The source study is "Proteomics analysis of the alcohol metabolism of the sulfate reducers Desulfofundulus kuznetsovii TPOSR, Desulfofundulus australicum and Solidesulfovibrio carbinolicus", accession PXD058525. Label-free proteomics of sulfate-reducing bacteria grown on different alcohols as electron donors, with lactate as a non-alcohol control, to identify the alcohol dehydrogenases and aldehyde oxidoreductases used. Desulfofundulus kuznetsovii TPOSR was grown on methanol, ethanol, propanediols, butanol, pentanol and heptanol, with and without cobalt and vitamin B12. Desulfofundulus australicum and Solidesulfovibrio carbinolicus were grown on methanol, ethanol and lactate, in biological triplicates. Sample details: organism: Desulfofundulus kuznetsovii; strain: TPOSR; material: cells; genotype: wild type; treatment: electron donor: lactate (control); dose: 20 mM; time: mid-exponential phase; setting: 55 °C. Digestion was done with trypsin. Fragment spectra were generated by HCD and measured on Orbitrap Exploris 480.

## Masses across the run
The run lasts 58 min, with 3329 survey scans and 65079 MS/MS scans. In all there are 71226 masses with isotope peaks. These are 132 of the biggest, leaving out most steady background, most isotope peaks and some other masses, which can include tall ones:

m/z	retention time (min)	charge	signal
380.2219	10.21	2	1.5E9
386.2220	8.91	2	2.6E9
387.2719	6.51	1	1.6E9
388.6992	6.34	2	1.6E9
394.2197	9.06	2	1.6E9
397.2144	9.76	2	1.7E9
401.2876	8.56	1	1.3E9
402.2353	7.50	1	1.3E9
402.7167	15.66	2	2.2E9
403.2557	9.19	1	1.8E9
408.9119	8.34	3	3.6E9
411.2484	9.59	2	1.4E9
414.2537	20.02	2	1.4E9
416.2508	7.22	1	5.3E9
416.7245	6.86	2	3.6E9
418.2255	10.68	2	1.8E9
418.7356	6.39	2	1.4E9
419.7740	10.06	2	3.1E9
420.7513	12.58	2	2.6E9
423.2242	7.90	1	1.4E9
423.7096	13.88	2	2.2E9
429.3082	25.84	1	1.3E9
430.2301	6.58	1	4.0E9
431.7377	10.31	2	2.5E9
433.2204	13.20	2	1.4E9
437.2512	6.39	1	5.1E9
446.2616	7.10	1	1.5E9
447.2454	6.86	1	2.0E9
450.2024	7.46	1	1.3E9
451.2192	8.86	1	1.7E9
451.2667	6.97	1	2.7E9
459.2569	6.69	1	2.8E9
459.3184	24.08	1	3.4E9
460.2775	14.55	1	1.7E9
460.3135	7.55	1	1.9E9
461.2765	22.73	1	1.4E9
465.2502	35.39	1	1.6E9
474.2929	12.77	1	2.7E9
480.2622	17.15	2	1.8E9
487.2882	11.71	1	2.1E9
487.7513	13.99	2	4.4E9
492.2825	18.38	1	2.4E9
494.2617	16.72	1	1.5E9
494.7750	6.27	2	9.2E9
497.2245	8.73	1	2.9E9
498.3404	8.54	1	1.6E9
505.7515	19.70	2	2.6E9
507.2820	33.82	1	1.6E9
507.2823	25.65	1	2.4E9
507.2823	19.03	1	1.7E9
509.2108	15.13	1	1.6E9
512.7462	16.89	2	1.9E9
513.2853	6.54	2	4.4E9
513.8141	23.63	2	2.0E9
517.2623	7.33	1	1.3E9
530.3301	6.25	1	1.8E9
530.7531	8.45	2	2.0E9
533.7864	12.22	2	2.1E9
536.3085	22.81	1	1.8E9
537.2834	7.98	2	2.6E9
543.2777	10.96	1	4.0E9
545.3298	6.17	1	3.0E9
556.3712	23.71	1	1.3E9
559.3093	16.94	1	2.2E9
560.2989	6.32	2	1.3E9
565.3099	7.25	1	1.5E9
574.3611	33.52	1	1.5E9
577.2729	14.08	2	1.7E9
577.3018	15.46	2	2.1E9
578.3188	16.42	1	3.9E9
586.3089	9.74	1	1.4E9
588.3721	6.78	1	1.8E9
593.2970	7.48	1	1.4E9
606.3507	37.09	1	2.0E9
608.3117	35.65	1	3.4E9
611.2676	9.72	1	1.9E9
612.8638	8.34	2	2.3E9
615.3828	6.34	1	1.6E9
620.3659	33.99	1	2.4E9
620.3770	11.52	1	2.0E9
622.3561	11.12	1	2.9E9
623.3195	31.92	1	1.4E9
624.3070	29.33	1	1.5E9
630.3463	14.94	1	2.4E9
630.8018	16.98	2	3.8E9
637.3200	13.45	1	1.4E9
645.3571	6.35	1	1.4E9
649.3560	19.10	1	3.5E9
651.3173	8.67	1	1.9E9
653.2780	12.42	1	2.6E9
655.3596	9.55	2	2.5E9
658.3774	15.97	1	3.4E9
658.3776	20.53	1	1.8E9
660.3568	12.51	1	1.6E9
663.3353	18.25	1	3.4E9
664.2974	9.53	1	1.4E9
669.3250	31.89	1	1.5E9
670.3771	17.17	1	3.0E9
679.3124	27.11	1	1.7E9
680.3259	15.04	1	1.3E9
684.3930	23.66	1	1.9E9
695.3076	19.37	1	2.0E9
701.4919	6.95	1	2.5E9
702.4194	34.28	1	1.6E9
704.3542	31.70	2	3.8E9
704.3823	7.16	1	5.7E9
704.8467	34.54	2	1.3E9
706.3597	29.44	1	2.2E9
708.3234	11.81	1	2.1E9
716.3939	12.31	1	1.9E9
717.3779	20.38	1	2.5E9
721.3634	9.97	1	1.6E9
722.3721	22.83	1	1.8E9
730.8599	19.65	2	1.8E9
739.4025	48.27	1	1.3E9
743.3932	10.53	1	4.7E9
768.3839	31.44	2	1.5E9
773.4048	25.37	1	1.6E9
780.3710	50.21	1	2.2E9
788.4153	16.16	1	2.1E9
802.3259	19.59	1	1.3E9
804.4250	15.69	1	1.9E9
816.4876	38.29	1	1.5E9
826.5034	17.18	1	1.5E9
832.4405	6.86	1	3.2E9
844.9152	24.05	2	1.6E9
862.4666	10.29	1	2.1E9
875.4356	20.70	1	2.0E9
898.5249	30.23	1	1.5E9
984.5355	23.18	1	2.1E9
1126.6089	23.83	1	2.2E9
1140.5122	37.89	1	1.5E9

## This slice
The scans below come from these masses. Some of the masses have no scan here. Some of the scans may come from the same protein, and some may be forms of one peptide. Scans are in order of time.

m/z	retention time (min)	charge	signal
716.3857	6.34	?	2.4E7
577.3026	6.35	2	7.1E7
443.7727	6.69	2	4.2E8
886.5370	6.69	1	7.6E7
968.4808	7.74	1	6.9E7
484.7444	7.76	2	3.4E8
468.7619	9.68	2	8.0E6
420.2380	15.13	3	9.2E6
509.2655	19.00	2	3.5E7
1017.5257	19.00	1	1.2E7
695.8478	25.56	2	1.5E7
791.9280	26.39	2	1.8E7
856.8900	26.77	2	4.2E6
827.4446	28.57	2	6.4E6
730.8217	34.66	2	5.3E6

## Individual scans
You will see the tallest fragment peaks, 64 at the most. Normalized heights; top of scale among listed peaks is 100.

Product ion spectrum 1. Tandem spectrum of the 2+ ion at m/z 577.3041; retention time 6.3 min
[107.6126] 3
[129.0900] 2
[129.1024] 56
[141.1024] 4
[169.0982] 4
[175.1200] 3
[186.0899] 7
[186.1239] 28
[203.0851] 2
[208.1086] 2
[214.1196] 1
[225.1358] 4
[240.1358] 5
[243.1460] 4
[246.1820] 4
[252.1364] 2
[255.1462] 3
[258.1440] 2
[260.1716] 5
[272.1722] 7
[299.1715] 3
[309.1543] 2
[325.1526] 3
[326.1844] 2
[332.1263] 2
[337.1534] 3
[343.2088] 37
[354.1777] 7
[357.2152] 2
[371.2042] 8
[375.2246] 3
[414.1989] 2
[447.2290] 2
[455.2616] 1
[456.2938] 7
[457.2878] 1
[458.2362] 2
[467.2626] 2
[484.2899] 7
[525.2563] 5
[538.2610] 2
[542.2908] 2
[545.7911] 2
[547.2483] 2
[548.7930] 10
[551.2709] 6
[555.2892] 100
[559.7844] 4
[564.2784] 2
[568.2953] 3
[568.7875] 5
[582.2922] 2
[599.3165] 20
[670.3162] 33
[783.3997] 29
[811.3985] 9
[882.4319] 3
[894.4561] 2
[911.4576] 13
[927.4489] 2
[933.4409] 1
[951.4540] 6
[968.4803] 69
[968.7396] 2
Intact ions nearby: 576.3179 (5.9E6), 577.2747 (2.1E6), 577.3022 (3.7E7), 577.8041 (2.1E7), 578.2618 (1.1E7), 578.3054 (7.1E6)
Interpreted peaks: 175.1200 -> y1, 272.1722 -> y2, 343.2088 -> y3, 458.2362 -> y4, 555.2892 -> y5, 670.3162 -> y6, 783.3997 -> y7, 911.4576 -> y8, 968.4803 -> y9, 548.7930 -> y10++, 186.1239 -> b2, 243.1460 -> b3, 371.2042 -> b4, 484.2899 -> b5, 599.3165 -> b6, 811.3985 -> b8, 882.4319 -> b9, 255.1462 -> y2-NH3, 326.1844 -> y3-NH3, 538.2610 -> y5-NH3, 447.2290 -> y8-H2O++, 951.4540 -> y9-NH3, 169.0982 -> b2-NH3, 225.1358 -> b3-H2O, 354.1777 -> b4-NH3, 467.2626 -> b5-NH3, 582.2922 -> b6-NH3, 456.2938 -> a5, 568.2953 -> precursor-H2O++, 568.7875 -> precursor-NH3++, 299.1715 -> int. GQI, 414.1989 -> int. GQID
Peptide call: GKGQIDPDAPR, 0.99
From: Probable membrane transporter protein (SAMN02745219_00146, A0A1M6AHI6, Desulfofundulus thermosubterraneus)

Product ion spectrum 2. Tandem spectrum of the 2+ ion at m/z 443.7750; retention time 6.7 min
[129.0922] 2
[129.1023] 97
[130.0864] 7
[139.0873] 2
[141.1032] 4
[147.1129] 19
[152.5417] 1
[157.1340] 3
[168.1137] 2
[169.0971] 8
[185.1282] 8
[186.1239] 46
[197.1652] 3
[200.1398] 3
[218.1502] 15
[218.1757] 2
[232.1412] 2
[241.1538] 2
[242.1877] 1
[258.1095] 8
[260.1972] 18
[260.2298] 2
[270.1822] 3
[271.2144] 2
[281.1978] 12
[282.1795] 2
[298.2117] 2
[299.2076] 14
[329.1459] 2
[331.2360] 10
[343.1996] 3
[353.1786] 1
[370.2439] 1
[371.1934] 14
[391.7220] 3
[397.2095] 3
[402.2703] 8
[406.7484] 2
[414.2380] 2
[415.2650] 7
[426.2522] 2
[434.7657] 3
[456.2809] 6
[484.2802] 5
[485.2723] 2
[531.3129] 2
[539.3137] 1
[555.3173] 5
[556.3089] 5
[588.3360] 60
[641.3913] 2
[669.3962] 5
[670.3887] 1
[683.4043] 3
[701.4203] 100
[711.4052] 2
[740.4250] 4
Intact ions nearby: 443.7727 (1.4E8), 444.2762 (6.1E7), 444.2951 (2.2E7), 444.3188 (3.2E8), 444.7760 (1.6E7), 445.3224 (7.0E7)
Interpreted peaks: 147.1129 -> y1, 218.1502 -> y2, 331.2360 -> y3, 402.2703 -> y4, 531.3129 -> y5, 588.3360 -> y6, 701.4203 -> y7, 415.2650 -> y8++, 186.1239 -> b2, 299.2076 -> b3, 485.2723 -> b5, 556.3089 -> b6, 669.3962 -> b7, 740.4250 -> b8, 129.1023 -> y1-H2O, 130.0864 -> y1-NH3, 200.1398 -> y2-H2O, 683.4043 -> y7-H2O, 406.7484 -> y8-NH3++, 168.1137 -> b2-H2O, 169.0971 -> b2-NH3, 281.1978 -> b3-H2O, 282.1795 -> b3-NH3, 271.2144 -> a3, 434.7657 -> precursor-H2O++, 157.1340 -> int. AI-CO, 185.1282 -> int. AI, 242.1877 -> int. KL, 258.1095 -> int. GEA, 371.1934 -> int. LGEA
Peptide call: GKLGEAIAK, 0.90
From: Probable membrane transporter protein (SAMN02745219_00146, A0A1M6AHI6, Desulfofundulus thermosubterraneus)

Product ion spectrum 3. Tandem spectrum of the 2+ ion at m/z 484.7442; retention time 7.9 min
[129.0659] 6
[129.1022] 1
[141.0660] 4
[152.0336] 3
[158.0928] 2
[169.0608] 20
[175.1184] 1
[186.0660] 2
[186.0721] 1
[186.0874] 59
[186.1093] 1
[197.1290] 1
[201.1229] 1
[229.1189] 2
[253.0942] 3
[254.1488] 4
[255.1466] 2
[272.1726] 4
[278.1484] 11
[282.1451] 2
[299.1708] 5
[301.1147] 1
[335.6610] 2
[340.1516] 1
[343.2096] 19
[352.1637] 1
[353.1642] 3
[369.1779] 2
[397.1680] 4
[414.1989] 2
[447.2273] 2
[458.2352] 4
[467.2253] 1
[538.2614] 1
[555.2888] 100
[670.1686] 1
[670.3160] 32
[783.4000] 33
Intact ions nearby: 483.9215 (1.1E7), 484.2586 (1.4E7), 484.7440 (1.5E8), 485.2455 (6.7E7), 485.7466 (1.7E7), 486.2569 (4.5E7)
Compared with scan 1, the neutral mass is about 185.12 Da lighter. Shared peaks include that scan's y1, y2, y3, y4, y5, y6 and y7. Moved by the same mass: scan 1's b4 to 186.0874 (b2 here), b5 to 299.1708 (b3 here), b6 to 414.1989 (b4 here).
Interpreted peaks: 175.1184 -> y1, 272.1726 -> y2, 343.2096 -> y3, 458.2352 -> y4, 555.2888 -> y5, 278.1484 -> y5++, 670.3160 -> y6, 335.6610 -> y6++, 783.4000 -> y7, 186.0874 -> b2, 299.1708 -> b3, 414.1989 -> b4, 255.1466 -> y2-NH3, 538.2614 -> y5-NH3, 447.2273 -> y8-H2O++, 169.0608 -> b2-NH3, 282.1451 -> b3-NH3, 397.1680 -> b4-NH3, 158.0928 -> a2, 201.1229 -> int. ID-CO, 229.1189 -> int. ID
Peptide call: GQIDPDAPR, 0.99
From: Probable membrane transporter protein (SAMN02745219_00146, A0A1M6AHI6, Desulfofundulus thermosubterraneus)

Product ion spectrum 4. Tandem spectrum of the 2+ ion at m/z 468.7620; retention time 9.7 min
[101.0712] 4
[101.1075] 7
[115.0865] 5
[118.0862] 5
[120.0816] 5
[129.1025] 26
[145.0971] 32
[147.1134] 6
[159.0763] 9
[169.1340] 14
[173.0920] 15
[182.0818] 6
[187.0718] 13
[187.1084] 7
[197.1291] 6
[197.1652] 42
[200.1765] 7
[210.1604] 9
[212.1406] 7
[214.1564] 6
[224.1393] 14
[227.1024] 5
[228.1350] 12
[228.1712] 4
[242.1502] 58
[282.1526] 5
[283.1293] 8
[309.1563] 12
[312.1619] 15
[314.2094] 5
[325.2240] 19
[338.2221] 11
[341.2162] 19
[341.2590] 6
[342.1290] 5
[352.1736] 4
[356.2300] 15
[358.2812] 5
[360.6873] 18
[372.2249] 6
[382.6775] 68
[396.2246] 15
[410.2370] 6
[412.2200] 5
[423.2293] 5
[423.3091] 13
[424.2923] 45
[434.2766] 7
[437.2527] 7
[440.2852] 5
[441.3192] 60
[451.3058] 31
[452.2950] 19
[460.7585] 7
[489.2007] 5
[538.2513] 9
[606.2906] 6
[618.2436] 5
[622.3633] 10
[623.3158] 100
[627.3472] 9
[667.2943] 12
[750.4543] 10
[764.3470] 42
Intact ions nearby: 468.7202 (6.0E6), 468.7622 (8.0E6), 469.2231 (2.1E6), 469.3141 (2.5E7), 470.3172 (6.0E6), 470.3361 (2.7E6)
Interpreted peaks: none made
Peptide call: not identified

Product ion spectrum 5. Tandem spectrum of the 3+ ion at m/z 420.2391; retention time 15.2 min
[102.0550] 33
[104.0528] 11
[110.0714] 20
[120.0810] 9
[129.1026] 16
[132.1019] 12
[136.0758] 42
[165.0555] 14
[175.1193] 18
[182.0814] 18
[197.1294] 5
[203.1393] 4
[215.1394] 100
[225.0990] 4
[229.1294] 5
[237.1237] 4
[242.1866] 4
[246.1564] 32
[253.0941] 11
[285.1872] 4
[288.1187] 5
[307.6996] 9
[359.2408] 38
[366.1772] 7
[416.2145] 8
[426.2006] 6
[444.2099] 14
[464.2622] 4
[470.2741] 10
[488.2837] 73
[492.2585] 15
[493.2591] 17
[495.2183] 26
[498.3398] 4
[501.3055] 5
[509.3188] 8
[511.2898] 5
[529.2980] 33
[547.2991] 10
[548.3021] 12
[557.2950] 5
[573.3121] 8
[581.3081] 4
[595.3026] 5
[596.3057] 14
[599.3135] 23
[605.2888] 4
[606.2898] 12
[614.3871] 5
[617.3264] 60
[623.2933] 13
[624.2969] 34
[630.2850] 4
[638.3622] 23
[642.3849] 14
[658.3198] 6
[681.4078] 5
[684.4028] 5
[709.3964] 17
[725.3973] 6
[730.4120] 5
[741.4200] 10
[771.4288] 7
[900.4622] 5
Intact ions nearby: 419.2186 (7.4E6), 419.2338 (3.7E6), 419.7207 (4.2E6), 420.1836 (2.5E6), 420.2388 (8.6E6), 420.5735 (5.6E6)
Interpreted peaks: 175.1193 -> y1, 246.1564 -> y2, 359.2408 -> y3, 488.2837 -> y4, 617.3264 -> y5, 730.4120 -> y6, 573.3121 -> y10++, 242.1866 -> b2, 529.2980 -> b5, 642.3849 -> b6, 771.4288 -> b7, 900.4622 -> b8, 229.1294 -> y2-NH3, 470.2741 -> y4-H2O, 599.3135 -> y5-H2O, 511.2898 -> b5-H2O, 501.3055 -> a5, 614.3871 -> a6, 288.1187 -> int. ESA, 416.2145 -> int. KESA, 102.0550 -> imm. E
Peptide call: IKESALEEIAR, 0.99
From: ATP synthase subunit b (atpF, A0A1M6HP03, Desulfofundulus thermosubterraneus)

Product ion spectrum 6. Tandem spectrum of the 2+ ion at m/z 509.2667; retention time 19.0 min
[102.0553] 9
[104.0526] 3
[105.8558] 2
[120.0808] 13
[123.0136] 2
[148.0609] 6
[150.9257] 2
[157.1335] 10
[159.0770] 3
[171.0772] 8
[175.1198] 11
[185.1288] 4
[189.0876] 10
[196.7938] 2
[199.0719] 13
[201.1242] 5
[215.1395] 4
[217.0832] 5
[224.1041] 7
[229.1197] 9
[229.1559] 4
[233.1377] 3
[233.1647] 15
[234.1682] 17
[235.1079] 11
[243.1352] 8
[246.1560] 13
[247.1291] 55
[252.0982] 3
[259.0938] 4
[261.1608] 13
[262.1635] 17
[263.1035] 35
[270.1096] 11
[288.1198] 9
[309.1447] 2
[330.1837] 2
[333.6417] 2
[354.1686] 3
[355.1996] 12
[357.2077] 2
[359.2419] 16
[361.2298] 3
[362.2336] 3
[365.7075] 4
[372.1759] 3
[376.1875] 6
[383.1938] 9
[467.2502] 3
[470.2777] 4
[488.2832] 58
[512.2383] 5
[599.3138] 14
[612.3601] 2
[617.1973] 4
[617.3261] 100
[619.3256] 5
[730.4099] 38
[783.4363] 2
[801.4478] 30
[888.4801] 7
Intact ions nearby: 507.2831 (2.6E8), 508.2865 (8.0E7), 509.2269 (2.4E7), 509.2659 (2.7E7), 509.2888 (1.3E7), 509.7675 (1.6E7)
Against scan 5, the neutral mass is about 241.18 Da lighter. Recurring here: that scan's y1, y2, y3, y4, y5 and y6. Moved by the same mass: that scan's b5 to 288.1198 (b3 here).
Interpreted peaks: 175.1198 -> y1, 246.1560 -> y2, 359.2419 -> y3, 488.2832 -> y4, 617.3261 -> y5, 730.4099 -> y6, 365.7075 -> y6++, 801.4478 -> y7, 888.4801 -> y8, 217.0832 -> b2, 288.1198 -> b3, 470.2777 -> y4-H2O, 599.3138 -> y5-H2O, 783.4363 -> y7-H2O, 199.0719 -> b2-H2O, 270.1096 -> b3-H2O, 383.1938 -> b4-H2O, 512.2383 -> b5-H2O, 102.0553 -> a1, 189.0876 -> a2, 157.1335 -> int. AL-CO, 159.0770 -> int. SA, 185.1288 -> int. AL, 215.1395 -> int. LE-CO, 243.1352 -> int. LE, 259.0938 -> int. EE, 354.1686 -> int. LEE-H2O, 372.1759 -> int. LEE
Peptide call: ESALEEIAR, 0.99
From: ATP synthase subunit b (atpF, A0A1M6HP03, Desulfofundulus thermosubterraneus)

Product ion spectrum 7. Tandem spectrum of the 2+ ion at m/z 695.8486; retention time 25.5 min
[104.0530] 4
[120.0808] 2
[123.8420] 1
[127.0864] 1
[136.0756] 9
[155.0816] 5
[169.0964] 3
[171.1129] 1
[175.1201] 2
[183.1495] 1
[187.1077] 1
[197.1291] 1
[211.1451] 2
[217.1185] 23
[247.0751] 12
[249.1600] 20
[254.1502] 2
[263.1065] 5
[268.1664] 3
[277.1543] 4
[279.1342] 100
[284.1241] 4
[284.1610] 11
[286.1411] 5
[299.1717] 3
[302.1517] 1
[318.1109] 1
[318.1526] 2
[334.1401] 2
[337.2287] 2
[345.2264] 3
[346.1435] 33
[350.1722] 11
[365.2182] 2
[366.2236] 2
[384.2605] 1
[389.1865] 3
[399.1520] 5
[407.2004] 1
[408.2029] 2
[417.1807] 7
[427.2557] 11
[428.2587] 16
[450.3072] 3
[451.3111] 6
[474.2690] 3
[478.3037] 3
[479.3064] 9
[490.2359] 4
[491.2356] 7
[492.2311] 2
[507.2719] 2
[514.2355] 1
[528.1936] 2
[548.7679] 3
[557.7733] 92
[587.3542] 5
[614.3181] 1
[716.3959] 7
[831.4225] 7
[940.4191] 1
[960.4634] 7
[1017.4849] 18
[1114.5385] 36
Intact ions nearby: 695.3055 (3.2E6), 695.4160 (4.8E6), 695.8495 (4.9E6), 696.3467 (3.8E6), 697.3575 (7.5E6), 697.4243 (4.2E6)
Interpreted peaks: 175.1201 -> y1, 345.2264 -> y3, 474.2690 -> y4, 587.3542 -> y5, 716.3959 -> y6, 831.4225 -> y7, 960.4634 -> y8, 1017.4849 -> y9, 1114.5385 -> y10, 557.7733 -> y10++, 614.3181 -> y11++, 277.1543 -> b2, 548.7679 -> y10-H2O++, 249.1600 -> a2, 268.1664 -> int. IPG, 284.1241 -> int. PGE, 399.1520 -> int. PGED, 528.1936 -> int. PGEDE, 136.0756 -> imm. Y
Peptide call: YIPGEDELEAVR, 0.99
From: Flavorubredoxin (SAMN02745219_01640, A0A1M6G5M6, Desulfofundulus thermosubterraneus)

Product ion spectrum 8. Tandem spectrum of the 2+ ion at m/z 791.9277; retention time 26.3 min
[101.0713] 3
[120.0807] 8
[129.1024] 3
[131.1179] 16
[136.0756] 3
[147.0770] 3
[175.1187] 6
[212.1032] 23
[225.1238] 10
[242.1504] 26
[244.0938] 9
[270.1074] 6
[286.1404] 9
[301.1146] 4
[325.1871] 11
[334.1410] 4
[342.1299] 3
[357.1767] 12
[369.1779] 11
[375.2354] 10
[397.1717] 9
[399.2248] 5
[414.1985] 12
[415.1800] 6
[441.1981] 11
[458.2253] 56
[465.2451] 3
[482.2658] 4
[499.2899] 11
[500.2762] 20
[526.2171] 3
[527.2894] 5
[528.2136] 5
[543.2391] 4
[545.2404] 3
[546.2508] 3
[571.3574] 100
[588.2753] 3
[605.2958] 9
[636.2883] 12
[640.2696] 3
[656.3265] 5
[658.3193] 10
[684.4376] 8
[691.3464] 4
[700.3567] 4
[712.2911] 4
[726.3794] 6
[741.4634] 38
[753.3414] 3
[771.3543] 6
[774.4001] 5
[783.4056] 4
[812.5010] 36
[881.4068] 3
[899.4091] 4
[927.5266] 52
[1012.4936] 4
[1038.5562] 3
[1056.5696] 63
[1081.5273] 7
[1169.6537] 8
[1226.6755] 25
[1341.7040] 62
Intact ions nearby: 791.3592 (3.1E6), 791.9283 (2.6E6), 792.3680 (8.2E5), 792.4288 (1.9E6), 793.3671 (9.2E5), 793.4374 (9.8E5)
Interpreted peaks: 175.1187 -> y1, 375.2354 -> y3, 571.3574 -> y5, 684.4376 -> y6, 741.4634 -> y7, 812.5010 -> y8, 927.5266 -> y9, 1056.5696 -> y10, 1169.6537 -> y11, 1226.6755 -> y12, 1341.7040 -> y13, 242.1504 -> b2, 357.1767 -> b3, 414.1985 -> b4, 656.3265 -> b6, 771.3543 -> b7, 899.4091 -> b9, 1012.4936 -> b10, 1038.5562 -> y10-H2O, 726.3794 -> y14-H2O++, 225.1238 -> b2-NH3, 397.1717 -> b4-NH3, 753.3414 -> b7-H2O, 881.4068 -> b9-H2O, 783.4056 -> precursor-NH3++, 244.0938 -> int. QD, 286.1404 -> int. DGL, 301.1146 -> int. QDG, 415.1800 -> int. DGLE, 101.0713 -> imm. Q
Peptide call: LQDGLEDAGIPVTVR, 0.99
From: Flavorubredoxin (SAMN02745219_01640, A0A1M6G5M6, Desulfofundulus thermosubterraneus)

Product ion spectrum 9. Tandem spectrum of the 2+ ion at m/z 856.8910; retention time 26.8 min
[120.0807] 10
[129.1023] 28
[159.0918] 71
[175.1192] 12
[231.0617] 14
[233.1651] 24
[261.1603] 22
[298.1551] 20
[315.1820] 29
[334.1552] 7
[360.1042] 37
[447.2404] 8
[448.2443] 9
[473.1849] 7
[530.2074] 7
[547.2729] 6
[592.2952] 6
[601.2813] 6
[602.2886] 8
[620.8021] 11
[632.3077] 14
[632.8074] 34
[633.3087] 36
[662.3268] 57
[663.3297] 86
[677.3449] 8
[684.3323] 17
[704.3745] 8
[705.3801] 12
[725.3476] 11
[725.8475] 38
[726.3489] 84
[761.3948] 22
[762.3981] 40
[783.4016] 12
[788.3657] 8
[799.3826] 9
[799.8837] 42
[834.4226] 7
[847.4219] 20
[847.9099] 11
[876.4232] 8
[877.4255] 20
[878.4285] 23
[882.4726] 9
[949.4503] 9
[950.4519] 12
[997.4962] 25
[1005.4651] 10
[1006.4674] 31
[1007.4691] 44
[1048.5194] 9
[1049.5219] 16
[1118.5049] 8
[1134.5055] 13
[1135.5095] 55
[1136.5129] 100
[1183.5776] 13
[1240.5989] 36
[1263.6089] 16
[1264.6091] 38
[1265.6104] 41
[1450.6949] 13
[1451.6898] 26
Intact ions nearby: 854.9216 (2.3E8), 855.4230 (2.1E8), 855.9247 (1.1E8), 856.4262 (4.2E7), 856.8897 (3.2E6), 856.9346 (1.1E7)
Interpreted peaks: 547.2729 -> y5, 684.3323 -> y6, 783.4016 -> y7, 882.4726 -> y8, 997.4962 -> y9, 1183.5776 -> y10, 592.2952 -> y10++, 1240.5989 -> y11, 620.8021 -> y11++, 677.3449 -> y12++, 799.3826 -> y14++, 231.0617 -> b2, 360.1042 -> b3, 473.1849 -> b4, 530.2074 -> b5, 129.1023 -> y1-H2O, 159.0918 -> imm. W
Peptide call: DDELGWDVVHEEAAK, 0.99
From: Flavorubredoxin (SAMN02745219_01640, A0A1M6G5M6, Desulfofundulus thermosubterraneus)

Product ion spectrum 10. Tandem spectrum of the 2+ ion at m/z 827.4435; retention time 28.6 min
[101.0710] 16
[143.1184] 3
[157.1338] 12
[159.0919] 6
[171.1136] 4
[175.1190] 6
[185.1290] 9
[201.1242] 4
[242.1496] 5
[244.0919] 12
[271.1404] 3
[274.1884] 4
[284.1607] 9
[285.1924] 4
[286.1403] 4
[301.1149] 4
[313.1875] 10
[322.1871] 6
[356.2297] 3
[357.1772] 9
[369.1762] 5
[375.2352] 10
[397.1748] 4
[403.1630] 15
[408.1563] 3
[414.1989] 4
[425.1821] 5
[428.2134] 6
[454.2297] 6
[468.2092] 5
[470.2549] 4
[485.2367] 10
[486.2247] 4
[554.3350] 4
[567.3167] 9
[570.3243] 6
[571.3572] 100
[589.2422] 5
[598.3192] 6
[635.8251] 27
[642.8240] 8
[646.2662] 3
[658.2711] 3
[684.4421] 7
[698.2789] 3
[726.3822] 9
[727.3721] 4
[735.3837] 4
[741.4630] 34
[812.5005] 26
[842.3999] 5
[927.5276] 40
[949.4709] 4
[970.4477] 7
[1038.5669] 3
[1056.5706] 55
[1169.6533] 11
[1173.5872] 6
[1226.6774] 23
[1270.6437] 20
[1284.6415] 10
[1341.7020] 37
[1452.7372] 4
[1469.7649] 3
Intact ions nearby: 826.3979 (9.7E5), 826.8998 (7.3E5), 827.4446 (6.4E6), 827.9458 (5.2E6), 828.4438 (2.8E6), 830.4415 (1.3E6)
Relative to scan 8, the neutral mass is about 71.03 Da heavier. Recurring here: that scan's y6, y7, y8, y9, y10, y11, y12 and y13. Moved by the same mass: that scan's b2 to 313.1875 (b3 here), b3 to 428.2134 (b4 here), b4 to 485.2367 (b5 here), b9 to 970.4477 (b10 here).
Interpreted peaks: 175.1190 -> y1, 274.1884 -> y2, 375.2352 -> y3, 571.3572 -> y5, 684.4421 -> y6, 741.4630 -> y7, 812.5005 -> y8, 927.5276 -> y9, 1056.5706 -> y10, 1169.6533 -> y11, 1226.6774 -> y12, 1341.7020 -> y13, 1469.7649 -> y14, 735.3837 -> y14++, 185.1290 -> b2, 313.1875 -> b3, 428.2134 -> b4, 485.2367 -> b5, 598.3192 -> b6, 970.4477 -> b10, 554.3350 -> y5-NH3, 1038.5669 -> y10-H2O, 1452.7372 -> y14-NH3, 726.3822 -> y14-H2O++, 468.2092 -> b5-NH3, 157.1338 -> a2, 285.1924 -> a3, 570.3243 -> a6, 143.1184 -> int. GL-CO, 171.1136 -> int. GL, 201.1242 -> int. VT, 242.1496 -> int. LQ, 244.0919 -> int. QD, 286.1403 -> int. DGL, 301.1149 -> int. QDG, 357.1772 -> int. LQD, 414.1989 -> int. LQDG, 101.0710 -> imm. Q
Peptide call: ALQDGLEDAGIPVTVR, 0.99
From: Flavorubredoxin (SAMN02745219_01640, A0A1M6G5M6, Desulfofundulus thermosubterraneus)

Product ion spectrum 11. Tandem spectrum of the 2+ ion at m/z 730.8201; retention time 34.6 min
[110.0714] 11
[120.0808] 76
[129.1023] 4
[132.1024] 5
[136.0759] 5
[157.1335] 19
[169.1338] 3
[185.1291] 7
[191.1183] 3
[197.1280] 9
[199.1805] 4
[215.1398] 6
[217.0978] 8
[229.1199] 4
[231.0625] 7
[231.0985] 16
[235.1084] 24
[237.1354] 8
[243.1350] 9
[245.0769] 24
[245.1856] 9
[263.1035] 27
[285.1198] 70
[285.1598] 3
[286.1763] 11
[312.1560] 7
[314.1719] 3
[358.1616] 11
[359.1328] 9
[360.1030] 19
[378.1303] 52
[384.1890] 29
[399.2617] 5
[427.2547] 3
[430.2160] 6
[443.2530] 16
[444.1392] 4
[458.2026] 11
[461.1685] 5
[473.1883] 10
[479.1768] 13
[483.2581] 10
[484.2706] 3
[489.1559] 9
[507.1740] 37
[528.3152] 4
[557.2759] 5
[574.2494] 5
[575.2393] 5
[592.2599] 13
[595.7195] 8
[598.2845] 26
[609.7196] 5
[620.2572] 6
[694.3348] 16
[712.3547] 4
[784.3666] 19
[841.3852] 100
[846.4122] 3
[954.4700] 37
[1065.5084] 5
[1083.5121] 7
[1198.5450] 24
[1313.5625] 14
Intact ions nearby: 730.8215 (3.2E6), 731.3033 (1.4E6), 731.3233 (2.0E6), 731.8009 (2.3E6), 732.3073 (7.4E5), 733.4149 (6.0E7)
Interpreted peaks: 285.1198 -> y2, 384.1890 -> y3, 483.2581 -> y4, 598.2845 -> y5, 784.3666 -> y6, 841.3852 -> y7, 954.4700 -> y8, 1083.5121 -> y9, 1198.5450 -> y10, 263.1035 -> b2, 378.1303 -> b3, 507.1740 -> b4, 620.2572 -> b5, 1065.5084 -> y9-H2O, 235.1084 -> a2, 479.1768 -> a4, 592.2599 -> a5, 215.1398 -> int. EL-CO, 231.0625 -> int. DD, 237.1354 -> int. VH, 243.1350 -> int. EL, 245.0769 -> int. DE, 314.1719 -> int. DVV, 358.1616 -> int. DEL, 359.1328 -> int. GWD, 360.1030 -> int. DDE, 458.2026 -> int. GWDV, 473.1883 -> int. DDEL, 110.0714 -> imm. H, 120.0808 -> imm. F
Peptide call: FDDELGWDVVHE, 0.99
From: Flavorubredoxin (SAMN02745219_01640, A0A1M6G5M6, Desulfofundulus thermosubterraneus)

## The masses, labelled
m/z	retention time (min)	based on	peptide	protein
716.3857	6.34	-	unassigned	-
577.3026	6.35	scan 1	GKGQIDPDAPR	Probable membrane transporter protein (A0A1M6AHI6)
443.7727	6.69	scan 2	GKLGEAIAK	Probable membrane transporter protein (A0A1M6AHI6)
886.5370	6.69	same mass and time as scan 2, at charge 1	GKLGEAIAK	Probable membrane transporter protein (A0A1M6AHI6)
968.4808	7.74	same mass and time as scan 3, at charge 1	GQIDPDAPR	Probable membrane transporter protein (A0A1M6AHI6)
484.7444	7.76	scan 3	GQIDPDAPR	Probable membrane transporter protein (A0A1M6AHI6)
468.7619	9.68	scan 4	unassigned	-
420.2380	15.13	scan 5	IKESALEEIAR	atpF
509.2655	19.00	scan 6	ESALEEIAR	atpF
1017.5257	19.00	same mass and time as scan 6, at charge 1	ESALEEIAR	atpF
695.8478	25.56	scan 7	YIPGEDELEAVR	Flavorubredoxin (A0A1M6G5M6)
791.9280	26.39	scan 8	LQDGLEDAGIPVTVR	Flavorubredoxin (A0A1M6G5M6)
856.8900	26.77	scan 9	DDELGWDVVHEEAAK	Flavorubredoxin (A0A1M6G5M6)
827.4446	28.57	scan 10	ALQDGLEDAGIPVTVR	Flavorubredoxin (A0A1M6G5M6)
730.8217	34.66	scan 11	FDDELGWDVVHE	Flavorubredoxin (A0A1M6G5M6)

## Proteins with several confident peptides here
- Scans 1, 2 and 3: 3 peptides of Probable membrane transporter protein (SAMN02745219_00146, A0A1M6AHI6, Desulfofundulus thermosubterraneus). These scans cover residues 51-59 and 65-75 of its 403 residues.
- Scans 5 and 6: 2 peptides of ATP synthase subunit b (atpF, A0A1M6HP03, Desulfofundulus thermosubterraneus). These scans cover residues 104-114 of its 164 residues.
- Scans 7, 8, 9, 10 and 11: 5 peptides of Flavorubredoxin (SAMN02745219_01640, A0A1M6G5M6, Desulfofundulus thermosubterraneus). These scans cover residues 175-190, 266-281 and 369-380 of its 390 residues.